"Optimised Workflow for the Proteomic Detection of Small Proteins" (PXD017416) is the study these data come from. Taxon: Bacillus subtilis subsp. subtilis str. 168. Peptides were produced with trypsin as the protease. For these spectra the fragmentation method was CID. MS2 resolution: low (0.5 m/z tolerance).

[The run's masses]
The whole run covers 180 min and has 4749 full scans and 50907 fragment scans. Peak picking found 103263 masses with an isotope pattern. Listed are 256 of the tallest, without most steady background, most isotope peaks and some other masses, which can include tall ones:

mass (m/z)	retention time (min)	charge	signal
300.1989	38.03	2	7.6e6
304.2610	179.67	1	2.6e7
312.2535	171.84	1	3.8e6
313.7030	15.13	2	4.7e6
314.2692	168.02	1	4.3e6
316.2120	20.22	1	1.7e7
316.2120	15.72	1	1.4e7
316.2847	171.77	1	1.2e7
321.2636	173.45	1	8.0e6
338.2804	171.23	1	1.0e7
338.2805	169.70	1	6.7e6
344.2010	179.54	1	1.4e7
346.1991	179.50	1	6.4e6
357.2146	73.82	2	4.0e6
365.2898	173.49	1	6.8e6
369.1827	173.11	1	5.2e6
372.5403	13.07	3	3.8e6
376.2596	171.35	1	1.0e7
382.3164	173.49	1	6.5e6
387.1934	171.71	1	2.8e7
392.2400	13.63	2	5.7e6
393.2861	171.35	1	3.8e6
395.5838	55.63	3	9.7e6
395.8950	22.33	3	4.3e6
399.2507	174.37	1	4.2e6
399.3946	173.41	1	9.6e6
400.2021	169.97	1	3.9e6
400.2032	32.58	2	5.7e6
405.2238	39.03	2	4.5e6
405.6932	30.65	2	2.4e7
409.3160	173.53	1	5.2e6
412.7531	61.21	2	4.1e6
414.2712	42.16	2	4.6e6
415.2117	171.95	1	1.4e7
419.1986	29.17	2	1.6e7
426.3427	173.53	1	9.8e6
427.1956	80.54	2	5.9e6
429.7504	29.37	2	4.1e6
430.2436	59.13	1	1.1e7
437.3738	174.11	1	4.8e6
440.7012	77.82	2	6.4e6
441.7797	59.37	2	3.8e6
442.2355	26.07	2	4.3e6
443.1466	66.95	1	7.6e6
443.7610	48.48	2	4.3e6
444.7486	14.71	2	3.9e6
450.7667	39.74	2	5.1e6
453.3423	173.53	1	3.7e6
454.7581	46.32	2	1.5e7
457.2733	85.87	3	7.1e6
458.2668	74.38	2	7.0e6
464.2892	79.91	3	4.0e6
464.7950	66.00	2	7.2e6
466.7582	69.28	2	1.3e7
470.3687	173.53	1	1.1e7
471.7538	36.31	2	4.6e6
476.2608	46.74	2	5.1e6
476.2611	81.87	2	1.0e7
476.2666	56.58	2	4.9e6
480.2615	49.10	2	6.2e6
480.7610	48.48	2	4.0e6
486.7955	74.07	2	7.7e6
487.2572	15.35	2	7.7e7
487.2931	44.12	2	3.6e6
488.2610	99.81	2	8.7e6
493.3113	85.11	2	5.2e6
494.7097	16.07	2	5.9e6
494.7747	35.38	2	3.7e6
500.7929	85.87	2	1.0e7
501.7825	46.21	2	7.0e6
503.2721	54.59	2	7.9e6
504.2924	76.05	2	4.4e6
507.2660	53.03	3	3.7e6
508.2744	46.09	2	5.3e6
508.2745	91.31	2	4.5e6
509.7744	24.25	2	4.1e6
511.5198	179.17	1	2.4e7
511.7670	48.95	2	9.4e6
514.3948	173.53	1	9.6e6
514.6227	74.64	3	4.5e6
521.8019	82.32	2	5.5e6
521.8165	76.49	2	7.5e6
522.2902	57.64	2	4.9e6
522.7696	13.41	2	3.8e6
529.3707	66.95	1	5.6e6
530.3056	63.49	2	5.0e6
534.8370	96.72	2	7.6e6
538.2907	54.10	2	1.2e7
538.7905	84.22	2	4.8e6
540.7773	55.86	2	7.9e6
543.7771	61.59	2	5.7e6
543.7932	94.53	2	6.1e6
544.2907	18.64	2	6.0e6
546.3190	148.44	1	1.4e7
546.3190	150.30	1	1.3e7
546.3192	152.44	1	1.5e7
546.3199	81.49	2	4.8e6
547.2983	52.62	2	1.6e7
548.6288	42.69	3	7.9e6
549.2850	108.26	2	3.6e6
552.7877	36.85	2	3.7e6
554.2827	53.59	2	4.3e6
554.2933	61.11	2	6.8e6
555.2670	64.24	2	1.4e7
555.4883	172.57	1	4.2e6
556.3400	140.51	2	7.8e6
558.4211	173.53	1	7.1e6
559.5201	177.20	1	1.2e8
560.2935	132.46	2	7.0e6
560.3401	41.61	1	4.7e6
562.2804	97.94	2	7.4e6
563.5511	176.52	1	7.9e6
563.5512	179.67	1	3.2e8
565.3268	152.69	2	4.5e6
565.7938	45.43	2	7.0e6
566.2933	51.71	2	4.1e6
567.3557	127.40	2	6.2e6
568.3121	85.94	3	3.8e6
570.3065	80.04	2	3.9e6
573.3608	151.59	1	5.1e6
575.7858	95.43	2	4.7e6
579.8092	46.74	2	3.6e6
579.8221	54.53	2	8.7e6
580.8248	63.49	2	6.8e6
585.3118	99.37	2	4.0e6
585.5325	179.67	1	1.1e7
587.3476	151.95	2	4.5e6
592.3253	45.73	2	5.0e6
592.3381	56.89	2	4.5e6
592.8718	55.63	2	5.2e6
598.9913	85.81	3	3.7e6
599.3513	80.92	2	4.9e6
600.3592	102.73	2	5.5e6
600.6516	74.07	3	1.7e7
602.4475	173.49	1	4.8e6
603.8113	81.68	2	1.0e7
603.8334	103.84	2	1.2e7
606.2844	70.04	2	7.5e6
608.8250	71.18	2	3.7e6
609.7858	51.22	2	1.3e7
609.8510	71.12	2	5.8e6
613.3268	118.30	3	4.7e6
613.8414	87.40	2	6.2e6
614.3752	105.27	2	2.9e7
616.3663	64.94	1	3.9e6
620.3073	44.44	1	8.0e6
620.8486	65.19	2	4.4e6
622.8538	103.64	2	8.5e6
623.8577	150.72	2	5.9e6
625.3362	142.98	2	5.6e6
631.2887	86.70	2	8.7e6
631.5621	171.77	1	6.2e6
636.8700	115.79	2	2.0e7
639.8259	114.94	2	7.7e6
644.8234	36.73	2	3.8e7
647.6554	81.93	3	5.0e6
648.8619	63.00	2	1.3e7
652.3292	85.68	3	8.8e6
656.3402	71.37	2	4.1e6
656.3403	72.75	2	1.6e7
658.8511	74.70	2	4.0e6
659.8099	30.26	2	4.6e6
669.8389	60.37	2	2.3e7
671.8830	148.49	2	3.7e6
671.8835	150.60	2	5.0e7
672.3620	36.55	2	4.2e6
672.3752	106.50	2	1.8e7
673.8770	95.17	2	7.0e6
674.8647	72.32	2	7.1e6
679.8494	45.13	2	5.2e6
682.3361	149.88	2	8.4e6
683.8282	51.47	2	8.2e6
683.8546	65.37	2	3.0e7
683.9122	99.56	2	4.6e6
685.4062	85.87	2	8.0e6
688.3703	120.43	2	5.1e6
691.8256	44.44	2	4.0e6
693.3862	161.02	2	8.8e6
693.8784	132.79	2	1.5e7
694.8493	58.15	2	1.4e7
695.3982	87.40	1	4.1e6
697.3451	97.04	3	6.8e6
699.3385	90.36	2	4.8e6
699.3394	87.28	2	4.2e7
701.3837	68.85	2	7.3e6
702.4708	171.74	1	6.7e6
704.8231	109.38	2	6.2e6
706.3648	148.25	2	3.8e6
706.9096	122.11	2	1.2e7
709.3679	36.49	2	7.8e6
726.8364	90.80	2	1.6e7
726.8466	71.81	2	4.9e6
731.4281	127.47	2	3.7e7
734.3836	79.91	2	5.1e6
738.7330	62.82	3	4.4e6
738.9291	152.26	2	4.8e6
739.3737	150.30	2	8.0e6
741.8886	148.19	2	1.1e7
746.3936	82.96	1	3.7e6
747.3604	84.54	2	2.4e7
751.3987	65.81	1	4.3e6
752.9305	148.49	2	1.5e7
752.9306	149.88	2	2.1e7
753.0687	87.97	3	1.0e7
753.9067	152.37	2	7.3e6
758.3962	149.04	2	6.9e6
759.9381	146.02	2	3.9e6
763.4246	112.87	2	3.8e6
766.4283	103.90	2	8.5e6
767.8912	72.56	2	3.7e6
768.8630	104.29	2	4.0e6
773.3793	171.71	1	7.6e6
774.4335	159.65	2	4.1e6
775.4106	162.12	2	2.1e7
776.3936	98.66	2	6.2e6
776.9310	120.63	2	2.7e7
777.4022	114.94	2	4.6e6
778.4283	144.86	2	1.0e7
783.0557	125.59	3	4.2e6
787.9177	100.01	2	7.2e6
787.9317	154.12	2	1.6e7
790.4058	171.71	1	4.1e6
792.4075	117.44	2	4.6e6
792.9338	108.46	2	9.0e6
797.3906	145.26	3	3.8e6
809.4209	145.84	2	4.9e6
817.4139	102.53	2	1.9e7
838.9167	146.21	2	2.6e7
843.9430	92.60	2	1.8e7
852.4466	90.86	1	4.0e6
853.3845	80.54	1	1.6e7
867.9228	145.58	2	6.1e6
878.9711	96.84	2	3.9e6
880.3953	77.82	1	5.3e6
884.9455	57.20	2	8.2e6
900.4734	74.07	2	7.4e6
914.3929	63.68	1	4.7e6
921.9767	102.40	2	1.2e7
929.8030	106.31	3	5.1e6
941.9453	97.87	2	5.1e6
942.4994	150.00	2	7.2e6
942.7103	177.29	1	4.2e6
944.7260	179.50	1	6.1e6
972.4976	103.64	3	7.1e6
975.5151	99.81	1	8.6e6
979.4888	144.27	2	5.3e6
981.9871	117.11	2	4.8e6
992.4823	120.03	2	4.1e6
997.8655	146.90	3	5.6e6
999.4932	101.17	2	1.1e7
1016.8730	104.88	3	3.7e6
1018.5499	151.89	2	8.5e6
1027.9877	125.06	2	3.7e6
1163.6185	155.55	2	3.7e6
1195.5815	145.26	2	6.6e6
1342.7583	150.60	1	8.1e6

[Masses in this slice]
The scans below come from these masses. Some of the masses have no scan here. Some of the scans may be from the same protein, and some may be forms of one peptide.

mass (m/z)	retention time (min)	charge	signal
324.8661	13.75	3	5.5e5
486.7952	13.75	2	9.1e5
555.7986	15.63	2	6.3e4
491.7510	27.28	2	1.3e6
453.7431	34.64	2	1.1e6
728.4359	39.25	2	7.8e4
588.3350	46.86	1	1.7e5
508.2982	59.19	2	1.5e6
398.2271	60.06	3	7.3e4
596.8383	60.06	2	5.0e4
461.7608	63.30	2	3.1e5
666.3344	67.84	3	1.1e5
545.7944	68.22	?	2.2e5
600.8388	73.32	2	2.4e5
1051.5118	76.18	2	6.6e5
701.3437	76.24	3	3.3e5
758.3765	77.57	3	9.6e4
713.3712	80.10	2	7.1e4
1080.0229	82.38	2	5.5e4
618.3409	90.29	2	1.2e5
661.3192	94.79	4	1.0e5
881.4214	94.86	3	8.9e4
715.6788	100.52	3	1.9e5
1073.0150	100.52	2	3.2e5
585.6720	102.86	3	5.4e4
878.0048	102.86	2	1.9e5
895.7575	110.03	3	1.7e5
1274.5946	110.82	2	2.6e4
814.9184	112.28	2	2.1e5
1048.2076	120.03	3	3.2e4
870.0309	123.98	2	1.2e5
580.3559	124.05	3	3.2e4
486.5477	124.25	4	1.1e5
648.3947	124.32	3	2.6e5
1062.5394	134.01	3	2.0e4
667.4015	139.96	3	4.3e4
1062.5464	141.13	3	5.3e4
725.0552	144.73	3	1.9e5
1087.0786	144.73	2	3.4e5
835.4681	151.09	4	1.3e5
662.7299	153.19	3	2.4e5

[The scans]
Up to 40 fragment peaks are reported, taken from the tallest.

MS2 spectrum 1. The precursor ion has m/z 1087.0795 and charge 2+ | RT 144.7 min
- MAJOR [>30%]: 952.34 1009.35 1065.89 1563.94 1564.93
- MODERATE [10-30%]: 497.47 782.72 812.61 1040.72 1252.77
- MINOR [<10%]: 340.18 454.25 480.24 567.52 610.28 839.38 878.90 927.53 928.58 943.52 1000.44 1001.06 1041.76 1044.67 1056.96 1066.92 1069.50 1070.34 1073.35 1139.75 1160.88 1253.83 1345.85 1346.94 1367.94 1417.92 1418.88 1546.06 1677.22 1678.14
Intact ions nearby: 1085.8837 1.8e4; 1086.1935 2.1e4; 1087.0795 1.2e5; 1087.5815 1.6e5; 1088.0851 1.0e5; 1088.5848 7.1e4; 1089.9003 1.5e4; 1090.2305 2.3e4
Candidate: [Carbamyl]-INPEIPVDLVIDHSVQVDK
Reliability: 85%
Could also be: nothing close
Ions assigned:
a3 340.18
b4-NH3 480.24
b4 497.47
b5 610.28
y14(2+) 782.72
y7 812.61
y15(2+) 839.38
y8 927.53
y8 iso1 928.58
y17(2+) 952.34
y18(2+) 1009.35
y9 1040.72
y9 iso1 1041.76
y10 1139.75
y11 1252.77
y11 iso1 1253.83
y12 1367.94
y14-H2O 1546.06
y14 1563.94
y14 iso1 1564.93
y15 1677.22

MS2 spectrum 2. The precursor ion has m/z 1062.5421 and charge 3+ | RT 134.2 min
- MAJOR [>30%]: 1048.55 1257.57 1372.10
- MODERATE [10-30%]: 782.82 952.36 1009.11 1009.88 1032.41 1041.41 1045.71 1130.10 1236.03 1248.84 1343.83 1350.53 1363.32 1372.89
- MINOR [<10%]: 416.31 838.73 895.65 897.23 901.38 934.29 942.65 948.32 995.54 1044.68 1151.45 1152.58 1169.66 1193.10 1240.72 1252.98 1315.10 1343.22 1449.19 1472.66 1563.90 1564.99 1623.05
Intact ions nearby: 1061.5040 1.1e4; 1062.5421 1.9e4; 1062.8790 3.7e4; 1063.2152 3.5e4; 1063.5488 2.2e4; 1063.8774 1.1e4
Candidate: AMAAVGGDPDK[Carbamyl]INPEIPVDLVIDHSVQVDK
Reliability: 35%
Could also be: nothing close
Ions assigned:
a5 416.31
y14(2+) 782.82
y22(3+) or y15(2+) 838.73
y26(3+) 948.32
y17(2+) 952.36
y28(3+) 995.54
y18(2+) 1009.11
b22(2+) 1130.10
b12-NH3 1152.58
b12 1169.66
y11 1252.98
y22(2+) 1257.57
y23(2+) 1315.10
y24(2+) 1343.22
y25(2+) 1372.10
y14 1563.90
y14 iso1 1564.99

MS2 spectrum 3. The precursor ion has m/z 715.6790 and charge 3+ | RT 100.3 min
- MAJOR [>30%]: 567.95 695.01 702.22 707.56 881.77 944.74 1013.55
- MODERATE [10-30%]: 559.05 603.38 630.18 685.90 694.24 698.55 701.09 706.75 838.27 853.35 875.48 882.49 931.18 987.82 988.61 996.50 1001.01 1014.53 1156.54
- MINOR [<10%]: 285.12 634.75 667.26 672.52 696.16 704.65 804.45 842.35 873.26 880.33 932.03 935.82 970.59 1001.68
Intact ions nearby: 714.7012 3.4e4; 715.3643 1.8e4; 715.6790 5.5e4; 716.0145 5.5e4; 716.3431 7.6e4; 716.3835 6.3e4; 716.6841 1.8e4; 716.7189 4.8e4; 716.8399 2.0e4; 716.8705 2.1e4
Candidate: no reliable match

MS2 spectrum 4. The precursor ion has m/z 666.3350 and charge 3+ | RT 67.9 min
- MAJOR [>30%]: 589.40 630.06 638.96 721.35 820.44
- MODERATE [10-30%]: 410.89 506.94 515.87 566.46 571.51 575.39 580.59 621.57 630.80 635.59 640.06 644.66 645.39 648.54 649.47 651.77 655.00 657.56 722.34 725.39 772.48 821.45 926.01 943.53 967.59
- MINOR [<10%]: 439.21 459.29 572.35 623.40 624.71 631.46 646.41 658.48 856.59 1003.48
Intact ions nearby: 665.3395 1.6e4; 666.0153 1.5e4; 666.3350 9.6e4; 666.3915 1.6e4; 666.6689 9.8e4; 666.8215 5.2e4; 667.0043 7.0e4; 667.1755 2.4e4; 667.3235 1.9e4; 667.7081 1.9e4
Candidate: NMRLGVTGNSFVGPQYEK
Reliability: 90%
Could also be: nothing close
Ions assigned:
y7(2+) 410.89
y3 439.21
b10-H2O(2+) 506.94
b10(2+) 515.87
b11(2+) 589.40
b12-H2O(2+) 630.06
b12(2+) 638.96
y6 721.35
y6 iso1 722.34
b7 772.48
y7 820.44
y7 iso1 821.45
b17(2+) 926.01
b9 943.53
y8 967.59

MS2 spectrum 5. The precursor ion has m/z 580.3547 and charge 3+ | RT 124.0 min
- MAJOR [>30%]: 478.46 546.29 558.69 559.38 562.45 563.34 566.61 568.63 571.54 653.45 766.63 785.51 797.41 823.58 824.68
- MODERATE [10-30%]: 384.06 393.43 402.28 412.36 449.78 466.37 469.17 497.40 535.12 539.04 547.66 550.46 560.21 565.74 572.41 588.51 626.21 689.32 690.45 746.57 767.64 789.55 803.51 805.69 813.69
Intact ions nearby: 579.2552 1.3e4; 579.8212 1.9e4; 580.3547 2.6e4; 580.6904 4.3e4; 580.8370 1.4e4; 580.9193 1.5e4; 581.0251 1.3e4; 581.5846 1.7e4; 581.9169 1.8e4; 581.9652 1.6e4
Candidate: [Carbamyl]-AIRVGLLGLGTVGSGVVK
Reliability: 80%
Could also be: nothing close
Ions assigned:
y4 or y9(2+) 402.28
b8(2+) 412.36
b4-NH3 466.37
b9(2+) 469.17
b10(2+) 497.40
b11-H2O(2+) 539.04
y6 546.29
b12-H2O(2+) 588.51
b13(2+) 626.21
b6 653.45
y8 746.57
b7 766.63
b7 iso1 767.64
b17(2+) 797.41
y9 803.51
b8 823.58
b8 iso1 824.68

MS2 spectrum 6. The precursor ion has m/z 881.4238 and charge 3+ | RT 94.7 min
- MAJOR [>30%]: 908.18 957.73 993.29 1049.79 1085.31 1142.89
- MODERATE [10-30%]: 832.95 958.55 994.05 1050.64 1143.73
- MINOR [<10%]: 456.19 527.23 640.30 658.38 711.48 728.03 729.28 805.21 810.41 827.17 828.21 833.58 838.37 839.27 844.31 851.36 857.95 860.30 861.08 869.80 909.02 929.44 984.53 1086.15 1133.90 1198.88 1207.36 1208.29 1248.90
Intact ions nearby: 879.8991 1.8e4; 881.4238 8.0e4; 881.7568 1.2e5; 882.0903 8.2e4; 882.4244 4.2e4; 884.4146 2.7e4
Candidate: AGTEDALAVNMDLEFERNAERYK
Reliability: 90%
Could also be: nothing close
Ions assigned:
b5-H2O 456.19
b6-H2O 527.23
b7-H2O 640.30
b7 658.38
b8-H2O 711.48
y11(2+) 728.03
b8 729.28
y20(3+) 805.21
b9-H2O 810.41
b9 828.21
b22(3+) or y21-H2O(3+) 832.95
y14(2+) 908.18
y15(2+) 957.73
y16(2+) 993.29
y17(2+) 1049.79
y18(2+) 1085.31
y19(2+) 1142.89
y20(2+) 1207.36

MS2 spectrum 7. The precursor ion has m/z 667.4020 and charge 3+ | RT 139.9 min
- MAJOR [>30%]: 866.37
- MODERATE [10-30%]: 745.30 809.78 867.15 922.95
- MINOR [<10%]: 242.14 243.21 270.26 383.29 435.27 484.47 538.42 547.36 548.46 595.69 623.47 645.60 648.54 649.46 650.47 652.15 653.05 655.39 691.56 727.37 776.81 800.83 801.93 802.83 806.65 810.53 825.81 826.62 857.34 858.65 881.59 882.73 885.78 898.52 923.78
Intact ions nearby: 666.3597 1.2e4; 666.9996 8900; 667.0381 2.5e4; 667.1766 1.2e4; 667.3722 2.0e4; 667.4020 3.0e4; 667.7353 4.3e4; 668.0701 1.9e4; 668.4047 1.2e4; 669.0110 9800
Candidate: [Carbamidomethyl]-VLLESVLRQVDGFVIKK
Reliability: 80%
Could also be: nothing close
Ions assigned:
a2 242.14
b2 270.26
b3 383.29
b9(2+) 548.46
y10(2+) 595.69
y11(2+) 652.15
y6 691.56
y13(2+) 745.30
y7 806.65
y14(2+) 809.78
y15(2+) 866.37
y16(2+) 922.95

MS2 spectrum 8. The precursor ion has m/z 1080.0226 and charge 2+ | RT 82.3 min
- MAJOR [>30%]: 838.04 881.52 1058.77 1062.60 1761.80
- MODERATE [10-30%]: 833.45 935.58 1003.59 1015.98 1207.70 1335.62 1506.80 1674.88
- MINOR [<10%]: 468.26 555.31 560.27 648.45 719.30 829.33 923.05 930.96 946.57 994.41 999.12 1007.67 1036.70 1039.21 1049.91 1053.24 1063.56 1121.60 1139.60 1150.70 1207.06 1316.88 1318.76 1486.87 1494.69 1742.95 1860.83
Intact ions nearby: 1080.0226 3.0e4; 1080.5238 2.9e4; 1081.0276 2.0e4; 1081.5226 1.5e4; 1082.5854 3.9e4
Candidate: [Carbamidomethyl]-QLVSPAGNQGFGLNAEEENK
Reliability: 30%
Could also be: nothing close
Ions assigned:
b4-NH3 468.26
y5 648.45
y6 719.30
y7 833.45
y16(2+) 838.04
y17(2+) 881.52
y18(2+) 930.96
b9-NH3 935.58
y8 946.57
y9 1003.59
b11-NH3 1139.60
y10 1150.70
y11 1207.70
y12-NH3 1318.76
y12 1335.62
b15-NH3 1494.69
y14 1506.80
y16 1674.88
y17 1761.80
y18 1860.83

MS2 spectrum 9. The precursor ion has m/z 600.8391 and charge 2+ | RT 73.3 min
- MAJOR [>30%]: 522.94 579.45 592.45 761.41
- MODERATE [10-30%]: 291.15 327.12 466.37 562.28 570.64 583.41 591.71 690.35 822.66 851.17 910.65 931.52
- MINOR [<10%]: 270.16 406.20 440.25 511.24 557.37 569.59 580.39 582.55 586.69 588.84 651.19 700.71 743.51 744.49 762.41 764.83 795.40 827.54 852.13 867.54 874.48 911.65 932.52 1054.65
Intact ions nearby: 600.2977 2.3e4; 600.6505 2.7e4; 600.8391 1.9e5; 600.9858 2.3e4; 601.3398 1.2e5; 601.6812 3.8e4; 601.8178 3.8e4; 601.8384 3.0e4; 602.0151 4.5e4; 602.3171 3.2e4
Candidate: [Carbamyl]-LIGIAQRDGSK
Reliability: 90%
Could also be: nothing close
Ions assigned:
b2 270.16
y3 291.15
b3 327.12
y4 406.20
b4 440.25
y9(2+) 466.37
b5 511.24
y10(2+) 522.94
y5 562.28
p-H2O(2+) 591.71
y6 690.35
y7-H2O 743.51
y7 761.41
y7 iso1 762.41
b7 795.40
y8 874.48
b8 910.65
b8 iso1 911.65
y9 931.52
y9 iso1 932.52
b10 1054.65

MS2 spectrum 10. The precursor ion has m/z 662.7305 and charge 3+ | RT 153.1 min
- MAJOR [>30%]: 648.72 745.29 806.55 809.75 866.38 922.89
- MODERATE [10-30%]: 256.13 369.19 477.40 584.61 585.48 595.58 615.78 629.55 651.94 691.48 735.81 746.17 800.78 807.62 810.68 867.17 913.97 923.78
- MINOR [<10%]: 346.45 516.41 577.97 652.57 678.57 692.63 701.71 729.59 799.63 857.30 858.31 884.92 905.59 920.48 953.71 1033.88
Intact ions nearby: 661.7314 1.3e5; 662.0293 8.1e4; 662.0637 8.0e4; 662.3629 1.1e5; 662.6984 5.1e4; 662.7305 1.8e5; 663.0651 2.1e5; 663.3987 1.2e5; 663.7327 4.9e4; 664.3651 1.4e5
Candidate: [Carbamyl]-VLLESVLRQVDGFVIKK
Reliability: 85%
Could also be: nothing close
Ions assigned:
b2 256.13
y6(2+) 346.45
b3 369.19
b8(2+) 477.40
y15(3+) 577.97
y10(2+) 595.58
y16(3+) 615.78
b11(2+) 648.72
y11(2+) 651.94
y6 691.48
y12(2+) 701.71
y13(2+) 745.29
y7 806.55
y7 iso1 807.62
y14(2+) 809.75
y15(2+) 866.38
y8 905.59
b16(2+) 920.48
y16(2+) 922.89
b8 953.71

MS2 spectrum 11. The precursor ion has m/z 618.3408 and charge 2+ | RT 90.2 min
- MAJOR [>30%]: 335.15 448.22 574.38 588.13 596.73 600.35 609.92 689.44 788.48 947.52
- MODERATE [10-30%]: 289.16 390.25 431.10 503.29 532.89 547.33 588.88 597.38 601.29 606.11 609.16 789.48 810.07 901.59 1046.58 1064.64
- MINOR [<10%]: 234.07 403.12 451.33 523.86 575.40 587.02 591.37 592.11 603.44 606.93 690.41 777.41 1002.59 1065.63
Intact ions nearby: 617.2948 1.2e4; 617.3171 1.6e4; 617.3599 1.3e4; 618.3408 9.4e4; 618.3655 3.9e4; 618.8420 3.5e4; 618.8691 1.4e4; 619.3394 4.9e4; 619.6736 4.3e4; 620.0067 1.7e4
Candidate: [Carbamyl]-QYLVDALRSK
Reliability: 90%
Could also be: nothing close
Ions assigned:
y2 234.07
b2 335.15
y3 390.25
b3-NH3 431.10
b3 448.22
y8(2+) 451.33
y4 503.29
y9-H2O(2+) 523.86
y9(2+) 532.89
b4 547.33
y5 574.38
y5 iso1 575.40
p-H2O(2+) 609.16
y6 689.44
y6 iso1 690.41
y7 788.48
y7 iso1 789.48
y8 901.59
b8 1002.59
y9-H2O 1046.58
y9 1064.64
y9 iso1 1065.63

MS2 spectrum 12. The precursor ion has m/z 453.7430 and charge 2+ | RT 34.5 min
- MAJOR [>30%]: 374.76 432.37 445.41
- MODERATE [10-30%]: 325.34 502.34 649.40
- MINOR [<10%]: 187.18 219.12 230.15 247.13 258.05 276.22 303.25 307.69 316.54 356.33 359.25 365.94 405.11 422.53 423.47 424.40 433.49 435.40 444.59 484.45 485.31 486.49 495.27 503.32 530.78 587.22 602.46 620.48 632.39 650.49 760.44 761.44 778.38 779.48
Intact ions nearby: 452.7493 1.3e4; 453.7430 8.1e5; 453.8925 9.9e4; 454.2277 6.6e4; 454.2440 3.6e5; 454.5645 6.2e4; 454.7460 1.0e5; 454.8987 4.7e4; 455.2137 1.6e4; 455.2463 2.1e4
Candidate: [Carbamyl]-DVFQARK
Reliability: 85%
Could also be: nothing close
Ions assigned:
b2 258.05
y5(2+) 325.34
y6(2+) 374.76
b3 405.11
y4 502.34
y4 iso1 503.32
y5 649.40
y5 iso1 650.49
b6 760.44
b6 iso1 761.44

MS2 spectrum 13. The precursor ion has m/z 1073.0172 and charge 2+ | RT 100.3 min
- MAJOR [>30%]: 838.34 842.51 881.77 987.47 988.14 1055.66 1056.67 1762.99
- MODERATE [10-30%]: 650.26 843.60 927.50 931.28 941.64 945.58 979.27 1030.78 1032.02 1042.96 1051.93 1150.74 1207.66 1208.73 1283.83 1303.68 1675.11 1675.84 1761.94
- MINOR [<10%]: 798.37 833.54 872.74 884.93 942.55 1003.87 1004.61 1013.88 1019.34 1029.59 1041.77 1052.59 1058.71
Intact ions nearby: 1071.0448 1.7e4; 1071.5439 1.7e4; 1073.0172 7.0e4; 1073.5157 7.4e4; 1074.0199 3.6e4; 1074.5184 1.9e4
Candidate: [Carbamyl]-QLVSPAGNQGFGLNAEEENK
Reliability: 40%
Could also be: nothing close
Ions assigned:
y7 833.54
y16(2+) 838.34
y17-H2O(2+) 872.74
y17(2+) 881.77
y18(2+) 931.28
y19(2+) 987.47
y10 1150.74
y11 1207.66
y16 1675.11
y17 1761.94

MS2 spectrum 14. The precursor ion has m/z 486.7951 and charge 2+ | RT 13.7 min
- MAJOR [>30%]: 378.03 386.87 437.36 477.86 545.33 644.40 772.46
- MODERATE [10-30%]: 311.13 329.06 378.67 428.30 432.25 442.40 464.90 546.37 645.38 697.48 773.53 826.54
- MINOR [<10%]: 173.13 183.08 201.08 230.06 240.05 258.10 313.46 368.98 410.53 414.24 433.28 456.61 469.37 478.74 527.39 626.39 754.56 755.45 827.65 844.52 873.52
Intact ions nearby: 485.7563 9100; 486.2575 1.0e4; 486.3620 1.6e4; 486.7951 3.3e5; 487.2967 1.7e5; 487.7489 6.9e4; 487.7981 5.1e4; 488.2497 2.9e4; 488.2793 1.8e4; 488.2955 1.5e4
Candidate: VTQVLREK
Reliability: 99%
Could also be: nothing close
Ions assigned:
a2 173.13
b2-H2O 183.08
b2 201.08
y2-H2O 258.10
b3-H2O 311.13
b3 329.06
y6(2+) 386.87
y3-H2O 414.24
b4 428.30
y3 432.25
y3 iso1 433.28
y7(2+) 437.36
p-H2O(2+) 477.86
y4-H2O 527.39
y4 545.33
y4 iso1 546.37
y5-H2O 626.39
y5 644.40
y5 iso1 645.38
b6 697.48
y6-H2O 754.56
y6-NH3 755.45
y6 772.46
y6 iso1 773.53
b7 826.54
b7 iso1 827.65
y7 873.52

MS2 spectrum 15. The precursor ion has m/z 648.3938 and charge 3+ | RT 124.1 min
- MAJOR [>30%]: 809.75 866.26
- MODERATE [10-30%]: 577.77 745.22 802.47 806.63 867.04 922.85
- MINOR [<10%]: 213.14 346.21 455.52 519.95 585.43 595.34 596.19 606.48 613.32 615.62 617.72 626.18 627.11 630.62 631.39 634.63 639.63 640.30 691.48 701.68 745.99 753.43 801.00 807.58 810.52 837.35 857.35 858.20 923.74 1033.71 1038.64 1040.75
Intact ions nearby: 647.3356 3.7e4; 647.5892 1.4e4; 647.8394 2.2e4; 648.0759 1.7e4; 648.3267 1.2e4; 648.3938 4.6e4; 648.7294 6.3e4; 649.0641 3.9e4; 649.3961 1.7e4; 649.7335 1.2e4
Relative to scan 10, this peptide measures about 43.01 Da lighter. Shared peaks include that scan's y7, y10(2+), y12(2+), y13(2+), y14(2+), y15(2+), y15(3+) and y16(2+). Shifted by that mass, divided by the ion's charge: that scan's b2 to 213.14, b11(2+) to 627.11.
Candidate: VLLESVLRQVDGFVIKK
Reliability: 99%
Could also be: nothing close
Ions assigned:
b2 213.14
b4 455.52
b9(2+) 519.95
y15(3+) 577.77
y10(2+) 595.34
b11(2+) 627.11
y5 634.63
y6 691.48
y12(2+) 701.68
y13(2+) 745.22
y7 806.63
y7 iso1 807.58
y14(2+) 809.75
y15(2+) 866.26
y16(2+) 922.85
y9 1033.71
b9 1038.64

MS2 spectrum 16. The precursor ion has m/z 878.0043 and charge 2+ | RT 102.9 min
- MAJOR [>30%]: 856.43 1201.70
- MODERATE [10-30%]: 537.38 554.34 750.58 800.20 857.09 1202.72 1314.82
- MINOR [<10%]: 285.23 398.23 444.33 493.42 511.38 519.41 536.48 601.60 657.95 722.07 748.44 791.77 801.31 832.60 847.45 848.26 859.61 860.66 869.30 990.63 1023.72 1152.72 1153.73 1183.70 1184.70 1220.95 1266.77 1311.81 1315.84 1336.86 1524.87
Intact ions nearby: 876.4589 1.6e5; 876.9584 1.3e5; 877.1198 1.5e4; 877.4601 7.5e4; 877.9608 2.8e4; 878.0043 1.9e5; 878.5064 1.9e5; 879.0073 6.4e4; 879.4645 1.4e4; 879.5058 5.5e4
Candidate: [Carbamyl]-LVGKLPNGTTATDLALK
Reliability: 85%
Could also be: nothing close
Ions assigned:
a3 285.23
y4 444.33
b5-H2O 536.48
b5-NH3 537.38
b5 554.34
y12(2+) 601.60
y13(2+) 657.95
y14(2+) 722.07
b7-NH3 748.44
y15(2+) 750.58
y16(2+) 800.20
y8 832.60
y10 990.63
y12-H2O 1183.70
y12 1201.70
y12 iso1 1202.72
b13 1311.81
y13 1314.82
y13 iso1 1315.84

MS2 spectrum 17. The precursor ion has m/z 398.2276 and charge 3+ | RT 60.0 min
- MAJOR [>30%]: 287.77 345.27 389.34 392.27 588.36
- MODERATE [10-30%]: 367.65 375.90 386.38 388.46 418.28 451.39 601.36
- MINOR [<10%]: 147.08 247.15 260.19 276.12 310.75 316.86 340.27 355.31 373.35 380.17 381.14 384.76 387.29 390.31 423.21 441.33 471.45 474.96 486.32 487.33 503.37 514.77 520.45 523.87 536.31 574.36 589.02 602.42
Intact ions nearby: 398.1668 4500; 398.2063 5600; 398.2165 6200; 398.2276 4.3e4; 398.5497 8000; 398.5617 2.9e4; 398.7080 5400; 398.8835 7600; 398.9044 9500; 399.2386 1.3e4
Compared with scan 11, this peptide measures about 43.01 Da lighter. Recurring here: that scan's y4, y5 and y8(2+).
Candidate: QYLVDALRSK
Reliability: 99%
Could also be: nothing close
Ions assigned:
y1 147.08
y5(2+) 287.77
y6(2+) 345.27
p-H2O(3+) 392.27
y8(2+) 451.39
y4 503.37
b9(2+) or y9-H2O(2+) 523.87
y5 574.36
b5-H2O 601.36
b5-H2O iso1 602.42

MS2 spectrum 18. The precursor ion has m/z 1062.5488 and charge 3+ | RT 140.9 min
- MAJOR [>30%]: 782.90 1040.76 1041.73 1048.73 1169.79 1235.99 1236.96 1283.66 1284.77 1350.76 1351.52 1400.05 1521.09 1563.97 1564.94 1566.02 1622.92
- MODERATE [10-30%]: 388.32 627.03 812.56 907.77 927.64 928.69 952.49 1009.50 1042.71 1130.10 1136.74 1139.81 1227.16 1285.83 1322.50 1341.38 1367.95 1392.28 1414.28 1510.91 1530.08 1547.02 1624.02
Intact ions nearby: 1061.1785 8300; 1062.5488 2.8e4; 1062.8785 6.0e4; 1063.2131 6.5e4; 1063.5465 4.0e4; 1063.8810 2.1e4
Candidate: [Carbamyl]-AMAAVGGDPDKINPEIPVDLVIDHSVQVDK
Reliability: 35%
Could also be: nothing close
Ions assigned:
b4 388.32
y11(2+) 627.03
y14(2+) 782.90
y7 812.56
y8 927.64
b10 928.69
y17(2+) 952.49
y18(2+) 1009.50
y9 1040.76
y20(2+) or b22(2+) 1130.10
y10 1139.81
b12 1169.79
y22(2+) 1235.99
b13 1283.66
b13 iso1 1284.77
y12 1367.95
y26(2+) 1400.05
y14-NH3 1547.02
y14 1563.97
y14 iso1 1564.94
b16 1622.92
b16 iso1 1624.02

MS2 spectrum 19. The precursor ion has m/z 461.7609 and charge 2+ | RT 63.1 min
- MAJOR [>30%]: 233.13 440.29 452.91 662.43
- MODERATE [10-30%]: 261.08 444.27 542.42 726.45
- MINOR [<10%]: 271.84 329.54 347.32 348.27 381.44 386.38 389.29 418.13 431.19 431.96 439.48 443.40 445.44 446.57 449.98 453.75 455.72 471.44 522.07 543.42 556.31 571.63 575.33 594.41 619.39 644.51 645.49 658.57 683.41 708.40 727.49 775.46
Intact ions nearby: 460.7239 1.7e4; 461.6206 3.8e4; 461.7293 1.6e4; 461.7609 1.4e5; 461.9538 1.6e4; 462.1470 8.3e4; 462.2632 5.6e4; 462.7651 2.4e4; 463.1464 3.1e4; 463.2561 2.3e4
Candidate: FLSWAK[Carbamyl]K
Reliability: 85%
Could also be: nothing close
Ions assigned:
a2 233.13
b2 261.08
b3 348.27
y3 389.29
p-H2O(2+) 452.91
y4 575.33
y5-H2O 644.51
y5 662.43
y6 775.46

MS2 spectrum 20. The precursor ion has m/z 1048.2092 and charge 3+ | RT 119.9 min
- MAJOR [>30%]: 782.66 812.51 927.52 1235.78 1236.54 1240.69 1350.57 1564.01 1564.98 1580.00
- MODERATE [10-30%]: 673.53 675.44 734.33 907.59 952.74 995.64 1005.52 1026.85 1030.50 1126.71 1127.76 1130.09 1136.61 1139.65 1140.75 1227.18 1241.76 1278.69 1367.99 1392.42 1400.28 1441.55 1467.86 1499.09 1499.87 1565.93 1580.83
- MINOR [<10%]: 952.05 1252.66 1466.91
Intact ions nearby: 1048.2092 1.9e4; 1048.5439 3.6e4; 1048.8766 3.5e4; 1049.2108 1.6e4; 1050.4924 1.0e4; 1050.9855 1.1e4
Relative to scan 1, this peptide measures about 969.46 Da heavier. Shared peaks include scan 1's y7, y8, y10, y11, y14, y14(2+) and y17(2+). Shifted by that mass: scan 1's b5 to 1580.00 (b16 here).
Candidate: AMAAVGGDPDKINPEIPVDLVIDHSVQVDK
Reliability: 99%
Could also be: nothing close
Ions assigned:
y6 675.44
b15(2+) or y13(2+) 734.33
y14(2+) 782.66
y7 812.51
y8 927.52
y17(2+) 952.05
b11-H2O 995.64
b12 1126.71
b12 iso1 1127.76
y20(2+) 1130.09
y10 1139.65
y10 iso1 1140.75
y22(2+) 1235.78
b13 1240.69
b13 iso1 1241.76
y11 1252.66
y25(2+) 1350.57
b28(2+) 1441.55
y13 1466.91
y13 iso1 1467.86
b29(2+) 1499.09
y14 1564.01
y14 iso1 1564.98
b16 1580.00
b16 iso1 1580.83

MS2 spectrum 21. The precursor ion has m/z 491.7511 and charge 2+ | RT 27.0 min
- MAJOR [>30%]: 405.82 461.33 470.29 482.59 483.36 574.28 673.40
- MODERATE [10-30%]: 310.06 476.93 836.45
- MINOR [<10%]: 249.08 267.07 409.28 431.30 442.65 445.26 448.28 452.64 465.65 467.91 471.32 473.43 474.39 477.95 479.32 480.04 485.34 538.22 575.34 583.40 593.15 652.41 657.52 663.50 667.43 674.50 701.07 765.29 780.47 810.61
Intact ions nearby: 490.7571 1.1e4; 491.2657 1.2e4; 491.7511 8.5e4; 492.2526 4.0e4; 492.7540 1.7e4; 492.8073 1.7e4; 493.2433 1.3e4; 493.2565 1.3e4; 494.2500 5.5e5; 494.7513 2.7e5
Candidate: [Carbamyl]-EHVENLAK
Reliability: 80%
Could also be: nothing close
Ions assigned:
b2 310.06
y7(2+) 405.82
b3 409.28
y4 445.26
p-H2O(2+) 482.59
b4 538.22
y5 574.28
y5 iso1 575.34
b5 652.41
y6 673.40
y6 iso1 674.50
b6 765.29
y7 810.61
b7 836.45

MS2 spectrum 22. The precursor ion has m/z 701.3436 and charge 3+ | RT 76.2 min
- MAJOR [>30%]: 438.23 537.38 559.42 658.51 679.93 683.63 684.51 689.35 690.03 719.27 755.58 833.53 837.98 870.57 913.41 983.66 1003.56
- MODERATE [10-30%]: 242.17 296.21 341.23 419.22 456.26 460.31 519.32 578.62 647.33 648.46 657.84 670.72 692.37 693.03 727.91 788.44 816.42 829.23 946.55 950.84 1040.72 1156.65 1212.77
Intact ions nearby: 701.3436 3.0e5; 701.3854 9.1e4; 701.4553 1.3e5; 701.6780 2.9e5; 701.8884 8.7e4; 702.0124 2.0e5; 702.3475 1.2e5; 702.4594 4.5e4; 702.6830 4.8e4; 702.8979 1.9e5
Candidate: QLVSPAGNQGFGLNAEEENK
Reliability: 90%
Could also be: nothing close
Ions assigned:
b2 242.17
b3 341.23
y4 519.32
y5 648.46
b14-H2O(2+) 683.63
b14(2+) 692.37
y6 719.27
b15(2+) 727.91
y7-NH3 816.42
y16-H2O(2+) 829.23
y7 833.53
y16(2+) 837.98
y8 946.55
y9 1003.56
b12 1156.65

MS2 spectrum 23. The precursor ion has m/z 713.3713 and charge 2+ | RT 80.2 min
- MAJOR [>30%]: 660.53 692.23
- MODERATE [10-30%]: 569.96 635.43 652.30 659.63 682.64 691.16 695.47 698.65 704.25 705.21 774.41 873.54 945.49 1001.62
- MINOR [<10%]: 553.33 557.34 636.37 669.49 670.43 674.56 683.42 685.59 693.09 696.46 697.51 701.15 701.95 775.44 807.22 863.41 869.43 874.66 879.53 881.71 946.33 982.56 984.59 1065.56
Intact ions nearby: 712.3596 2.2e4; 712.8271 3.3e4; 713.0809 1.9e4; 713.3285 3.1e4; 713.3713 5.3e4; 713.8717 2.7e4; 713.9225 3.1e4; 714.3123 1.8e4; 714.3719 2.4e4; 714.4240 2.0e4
Candidate: [Carbamyl]-LMHQVGC[Carbamidomethyl]PVTIK
Reliability: 85%
Could also be: nothing close
Ions assigned:
b4 553.33
y5 557.34
y10(2+) 569.96
b5-NH3 or y11(2+) 635.43
b5 652.30
p-H2O(2+) 704.25
y7 774.41
y7 iso1 775.44
b7 869.43
y8 873.54
y8 iso1 874.66
y9-NH3 984.59
y9 1001.62
b9 1065.56

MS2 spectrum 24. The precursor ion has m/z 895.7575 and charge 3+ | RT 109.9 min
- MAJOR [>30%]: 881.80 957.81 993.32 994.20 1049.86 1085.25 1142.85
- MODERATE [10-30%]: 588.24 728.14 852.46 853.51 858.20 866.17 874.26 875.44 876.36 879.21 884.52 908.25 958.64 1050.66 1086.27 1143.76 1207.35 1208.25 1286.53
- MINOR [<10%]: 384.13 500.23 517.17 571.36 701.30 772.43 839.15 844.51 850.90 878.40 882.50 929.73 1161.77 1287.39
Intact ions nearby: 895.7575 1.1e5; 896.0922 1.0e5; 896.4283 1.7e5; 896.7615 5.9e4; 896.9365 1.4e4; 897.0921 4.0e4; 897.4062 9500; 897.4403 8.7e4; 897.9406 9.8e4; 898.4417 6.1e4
Candidate: [Carbamyl]-AGTEDALAVNMDLEFERNAERYK
Reliability: 40%
Could also be: nothing close
Ions assigned:
b4-H2O 384.13
b5-NH3 500.23
b5 517.17
b6 588.24
b7 701.30
y11(2+) 728.14
b8 772.43
y21(3+) 839.15
y13(2+) 850.90
b16(2+) 875.44
y14(2+) 908.25
y15(2+) 957.81
y16(2+) 993.32
y17(2+) 1049.86
y18(2+) 1085.25
y19(2+) 1142.85
y20(2+) 1207.35
y22(2+) 1286.53

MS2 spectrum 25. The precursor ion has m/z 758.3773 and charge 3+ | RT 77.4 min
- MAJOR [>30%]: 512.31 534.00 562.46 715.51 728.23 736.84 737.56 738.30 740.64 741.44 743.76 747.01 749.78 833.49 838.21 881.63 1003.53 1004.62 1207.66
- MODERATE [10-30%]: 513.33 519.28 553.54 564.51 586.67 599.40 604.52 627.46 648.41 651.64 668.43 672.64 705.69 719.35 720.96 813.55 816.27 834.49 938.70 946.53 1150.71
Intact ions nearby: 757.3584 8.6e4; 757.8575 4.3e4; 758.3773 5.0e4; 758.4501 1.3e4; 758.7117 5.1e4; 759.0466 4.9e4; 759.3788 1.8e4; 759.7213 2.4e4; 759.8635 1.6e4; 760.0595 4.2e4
Compared with scan 22, this peptide measures about 171.10 Da heavier. The peaks in common include that scan's y4, y5, y6, y7, y8, y9 and y16(2+). Moved by the same mass, divided by the ion's charge: scan 22's b3 to 512.31 (b4 here), b15(2+) to 813.55 (b16(2+) here).
Candidate: [Carbamyl]-KQLVSPAGNQGFGLNAEEENK
Reliability: 70%
Could also be: K[Carbamyl]QLVSPAGNQGFGLNAEEENK, probability 10%
Ions assigned, assuming the first:
b4 512.31
b4 iso1 513.33
y4 519.28
b10(2+) 534.00
b11-H2O(2+) 553.54
b11(2+) 562.46
b5 599.40
y11(2+) 604.52
y5 648.41
y12(2+) or a6 668.43
y6 719.35
b14(2+) 720.96
b16(2+) 813.55
y7 833.49
y7 iso1 834.49
y16(2+) 838.21
y17(2+) 881.63
b9 938.70
y8 946.53
y9 1003.53
y9 iso1 1004.62
y10 1150.71
y11 1207.66

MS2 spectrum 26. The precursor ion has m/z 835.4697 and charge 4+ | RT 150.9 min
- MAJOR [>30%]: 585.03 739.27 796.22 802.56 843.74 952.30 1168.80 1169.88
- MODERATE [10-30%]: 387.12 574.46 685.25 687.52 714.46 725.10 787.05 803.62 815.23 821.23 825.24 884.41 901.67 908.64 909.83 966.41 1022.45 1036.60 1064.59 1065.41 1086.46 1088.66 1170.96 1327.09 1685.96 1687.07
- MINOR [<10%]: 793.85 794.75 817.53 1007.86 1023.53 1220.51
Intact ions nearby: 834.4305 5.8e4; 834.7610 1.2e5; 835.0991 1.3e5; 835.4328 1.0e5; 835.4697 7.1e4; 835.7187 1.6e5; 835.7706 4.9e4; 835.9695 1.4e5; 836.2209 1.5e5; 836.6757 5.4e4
Candidate: unknown

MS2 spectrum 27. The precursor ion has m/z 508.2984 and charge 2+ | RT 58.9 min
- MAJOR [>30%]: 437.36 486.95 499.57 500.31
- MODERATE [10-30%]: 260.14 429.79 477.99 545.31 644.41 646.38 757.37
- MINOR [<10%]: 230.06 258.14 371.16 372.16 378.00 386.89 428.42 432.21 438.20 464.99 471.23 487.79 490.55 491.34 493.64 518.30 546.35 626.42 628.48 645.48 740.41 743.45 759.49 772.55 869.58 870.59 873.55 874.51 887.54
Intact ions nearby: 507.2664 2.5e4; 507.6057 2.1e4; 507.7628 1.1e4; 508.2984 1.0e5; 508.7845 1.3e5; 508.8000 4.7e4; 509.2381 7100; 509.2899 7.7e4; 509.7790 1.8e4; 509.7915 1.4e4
Compared with scan 14, this peptide measures about 43.01 Da heavier. Recurring here: scan 14's y3, y4, y5, y6, y6(2+), y7 and y7(2+). Shifted by that mass: that scan's b3 to 372.16, b4 to 471.23, b6 to 740.41, b7 to 869.58.
Candidate: [Carbamyl]-VTQVLREK
Reliability: 90%
Could also be: nothing close
Ions assigned:
y2-H2O 258.14
b3 372.16
y6(2+) 386.89
y3 432.21
y7(2+) 437.36
b4 471.23
p-H2O(2+) 499.57
y4 545.31
y4 iso1 546.35
y5-H2O 626.42
y5 644.41
y5 iso1 645.48
b6 740.41
y6 772.55
b7 869.58
y7 873.55
y7 iso1 874.51

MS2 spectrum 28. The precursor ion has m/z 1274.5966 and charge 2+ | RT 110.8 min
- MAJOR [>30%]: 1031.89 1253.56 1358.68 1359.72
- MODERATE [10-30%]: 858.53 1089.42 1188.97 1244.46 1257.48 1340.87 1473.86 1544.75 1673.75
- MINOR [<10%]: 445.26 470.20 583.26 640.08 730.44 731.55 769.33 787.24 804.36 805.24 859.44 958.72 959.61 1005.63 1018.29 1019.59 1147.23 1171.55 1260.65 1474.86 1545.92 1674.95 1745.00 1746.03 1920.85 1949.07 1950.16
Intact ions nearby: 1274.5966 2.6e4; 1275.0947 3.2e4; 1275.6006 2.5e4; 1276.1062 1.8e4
Candidate: [Carbamyl]-EAQDLGFAEADPTSDVEGLDAARK
Reliability: 75%
Could also be: nothing close
Ions assigned:
y4 445.26
b4-NH3 470.20
b5-NH3 583.26
y7 730.44
b7-NH3 787.24
b7 804.36
b7 iso1 805.24
b8-NH3 858.53
y8 859.44
y9 958.72
y9 iso1 959.61
y20(2+) 1031.89
y21(2+) 1089.42
y23(2+) 1188.97
y13 1358.68
y13 iso1 1359.72
y14 1473.86
y14 iso1 1474.86
y15 1544.75
y15 iso1 1545.92
y16 1673.75
y17 1745.00
y17 iso1 1746.03
y19 1949.07
y19 iso1 1950.16

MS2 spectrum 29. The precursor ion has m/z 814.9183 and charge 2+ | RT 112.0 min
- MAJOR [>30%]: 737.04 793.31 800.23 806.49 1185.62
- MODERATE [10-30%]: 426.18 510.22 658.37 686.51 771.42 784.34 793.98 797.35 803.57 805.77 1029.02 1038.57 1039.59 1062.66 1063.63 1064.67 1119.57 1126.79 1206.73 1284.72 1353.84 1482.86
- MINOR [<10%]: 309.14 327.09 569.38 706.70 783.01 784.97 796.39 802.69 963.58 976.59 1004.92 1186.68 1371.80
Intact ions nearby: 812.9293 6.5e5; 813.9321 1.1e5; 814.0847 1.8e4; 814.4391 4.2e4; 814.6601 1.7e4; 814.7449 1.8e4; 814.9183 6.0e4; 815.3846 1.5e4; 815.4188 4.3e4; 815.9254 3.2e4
Candidate: [Carbamyl]-ITSVFSERGVSFEK
Reliability: 85%
Could also be: nothing close
Ions assigned:
b3-H2O 327.09
b4-H2O 426.18
y4 510.22
y12(2+) 686.51
y13(2+) 737.04
p-H2O(2+) 805.77
b8 963.58
y9 1038.57
y9 iso1 1039.59
b10 1119.57
y10 1185.62
y10 iso1 1186.68
b11 1206.73
y11 1284.72
y12 1371.80
b13 1482.86

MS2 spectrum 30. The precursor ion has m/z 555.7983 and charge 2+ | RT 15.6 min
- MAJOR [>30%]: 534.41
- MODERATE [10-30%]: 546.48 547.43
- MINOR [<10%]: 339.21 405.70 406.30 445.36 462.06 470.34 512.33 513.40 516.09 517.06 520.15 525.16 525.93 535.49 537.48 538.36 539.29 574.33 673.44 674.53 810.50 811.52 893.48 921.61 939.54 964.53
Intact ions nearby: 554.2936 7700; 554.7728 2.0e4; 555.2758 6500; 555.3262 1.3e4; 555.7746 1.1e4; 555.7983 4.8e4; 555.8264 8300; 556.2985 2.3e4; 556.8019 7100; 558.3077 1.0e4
Candidate: [Carbamyl]-KEHVENLAK
Reliability: 60%
Could also be: K[Carbamyl]EHVENLAK, probability 30%
Ions assigned, assuming the first:
y7(2+) 405.70
y8(2+) 470.34
b4 537.48
p-H2O(2+) 546.48
y6 673.44
y6 iso1 674.53
y7 810.50
y7 iso1 811.52
b7 893.48
y8-H2O 921.61
y8 939.54
b8 964.53

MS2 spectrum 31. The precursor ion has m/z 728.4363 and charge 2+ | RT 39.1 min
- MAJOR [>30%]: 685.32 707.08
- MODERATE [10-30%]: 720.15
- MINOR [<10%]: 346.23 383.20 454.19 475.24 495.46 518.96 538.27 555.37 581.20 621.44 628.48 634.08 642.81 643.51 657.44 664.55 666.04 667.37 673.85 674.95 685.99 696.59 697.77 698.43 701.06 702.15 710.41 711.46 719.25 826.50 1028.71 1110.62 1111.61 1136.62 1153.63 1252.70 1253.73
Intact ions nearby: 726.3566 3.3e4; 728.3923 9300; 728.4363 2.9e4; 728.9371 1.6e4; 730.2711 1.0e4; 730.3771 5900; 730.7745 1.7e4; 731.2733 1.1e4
Candidate: VTQVLREK[Carbamyl]GVVGK
Reliability: 20%
Could also be: VTQVLREKGVVGK[Carbamyl], probability 15%
Ions assigned, assuming the first:
y10-NH3 1110.62
y10-NH3 iso1 1111.61
b10 1153.63
b11 1252.70
b11 iso1 1253.73

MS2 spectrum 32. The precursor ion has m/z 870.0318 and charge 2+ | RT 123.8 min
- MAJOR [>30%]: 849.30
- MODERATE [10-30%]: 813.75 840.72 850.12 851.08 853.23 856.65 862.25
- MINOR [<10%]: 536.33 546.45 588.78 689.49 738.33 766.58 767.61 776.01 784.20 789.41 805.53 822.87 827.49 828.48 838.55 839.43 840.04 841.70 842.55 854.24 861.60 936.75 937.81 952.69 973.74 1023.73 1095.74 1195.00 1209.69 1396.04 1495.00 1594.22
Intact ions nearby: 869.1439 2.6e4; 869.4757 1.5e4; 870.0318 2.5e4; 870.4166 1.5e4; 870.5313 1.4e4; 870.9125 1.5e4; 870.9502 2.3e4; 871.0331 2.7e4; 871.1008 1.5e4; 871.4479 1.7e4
Candidate: no reliable match

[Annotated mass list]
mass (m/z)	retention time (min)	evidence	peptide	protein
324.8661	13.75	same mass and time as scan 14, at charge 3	VTQVLREK	citB
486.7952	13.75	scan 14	VTQVLREK	citB
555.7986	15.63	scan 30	[Carbamyl]-KEHVENLAK (site uncertain)	citB
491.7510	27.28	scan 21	[Carbamyl]-EHVENLAK (uncertain)	citB, if the peptide is right
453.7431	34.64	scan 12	[Carbamyl]-DVFQARK	citB
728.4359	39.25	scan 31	VTQVLREK[Carbamyl]GVVGK (only a guess)	citB, if the peptide is right
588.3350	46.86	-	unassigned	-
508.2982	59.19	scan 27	[Carbamyl]-VTQVLREK	citB
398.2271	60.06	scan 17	QYLVDALRSK	hom
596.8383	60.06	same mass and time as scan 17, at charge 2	QYLVDALRSK	hom
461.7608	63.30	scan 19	FLSWAK[Carbamyl]K	citB (or a close relative)
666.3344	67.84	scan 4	NMRLGVTGNSFVGPQYEK	hom
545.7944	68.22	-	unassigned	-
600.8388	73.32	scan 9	[Carbamyl]-LIGIAQRDGSK	hom
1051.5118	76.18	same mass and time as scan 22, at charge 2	QLVSPAGNQGFGLNAEEENK	citB
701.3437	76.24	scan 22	QLVSPAGNQGFGLNAEEENK	citB
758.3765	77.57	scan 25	[Carbamyl]-KQLVSPAGNQGFGLNAEEENK (uncertain)	citB, if the peptide is right
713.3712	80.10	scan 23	[Carbamyl]-LMHQVGC[Carbamidomethyl]PVTIK	hom
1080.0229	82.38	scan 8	[Carbamidomethyl]-QLVSPAGNQGFGLNAEEENK (only a guess)	citB, if the peptide is right
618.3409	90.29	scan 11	[Carbamyl]-QYLVDALRSK	hom
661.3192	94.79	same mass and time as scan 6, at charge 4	AGTEDALAVNMDLEFERNAERYK	citB
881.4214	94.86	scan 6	AGTEDALAVNMDLEFERNAERYK	citB
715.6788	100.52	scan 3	unassigned	-
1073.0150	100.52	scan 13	[Carbamyl]-QLVSPAGNQGFGLNAEEENK (only a guess)	citB, if the peptide is right
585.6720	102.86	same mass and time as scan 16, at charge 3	[Carbamyl]-LVGKLPNGTTATDLALK	citB
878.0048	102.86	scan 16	[Carbamyl]-LVGKLPNGTTATDLALK	citB
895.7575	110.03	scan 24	[Carbamyl]-AGTEDALAVNMDLEFERNAERYK (only a guess)	citB, if the peptide is right
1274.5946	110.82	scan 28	[Carbamyl]-EAQDLGFAEADPTSDVEGLDAARK (uncertain)	hom, if the peptide is right
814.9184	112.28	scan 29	[Carbamyl]-ITSVFSERGVSFEK	hom
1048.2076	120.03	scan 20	AMAAVGGDPDKINPEIPVDLVIDHSVQVDK	citB
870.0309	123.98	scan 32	unassigned	-
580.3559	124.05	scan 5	[Carbamyl]-AIRVGLLGLGTVGSGVVK (uncertain)	hom, if the peptide is right
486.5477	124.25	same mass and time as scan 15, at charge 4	VLLESVLRQVDGFVIKK	citB
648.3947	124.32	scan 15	VLLESVLRQVDGFVIKK	citB
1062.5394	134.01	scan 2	AMAAVGGDPDK[Carbamyl]INPEIPVDLVIDHSVQVDK (only a guess)	citB, if the peptide is right
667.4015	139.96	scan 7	[Carbamidomethyl]-VLLESVLRQVDGFVIKK (uncertain)	citB, if the peptide is right
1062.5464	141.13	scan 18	[Carbamyl]-AMAAVGGDPDKINPEIPVDLVIDHSVQVDK (only a guess)	citB, if the peptide is right
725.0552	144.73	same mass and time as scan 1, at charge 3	[Carbamyl]-INPEIPVDLVIDHSVQVDK	citB
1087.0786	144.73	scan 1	[Carbamyl]-INPEIPVDLVIDHSVQVDK	citB
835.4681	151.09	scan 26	unassigned	-
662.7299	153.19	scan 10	[Carbamyl]-VLLESVLRQVDGFVIKK	citB

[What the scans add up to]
- Scans 1, 6, 10, 12, 14, 15, 16, 19, 20, 22, 27 and 30: 10 peptides of Aconitate hydratase A (citB, P09339). These scans cover residues 11-17, 51-75, 113-172, 261-285 and 404-423 of its 909 residues. 1 of the peptides could also come from a close relative. Scans 2, 7, 8, 13, 18, 21, 24, 25 and 31 may belong here too.
- Scans 4, 9, 11, 17, 23 and 29: 5 peptides of Homoserine dehydrogenase (hom, P19582). These scans cover residues 29-40, 88-97, 248-258, 320-337 and 365-378 of its 433 residues. Scans 5 and 28 may belong here too.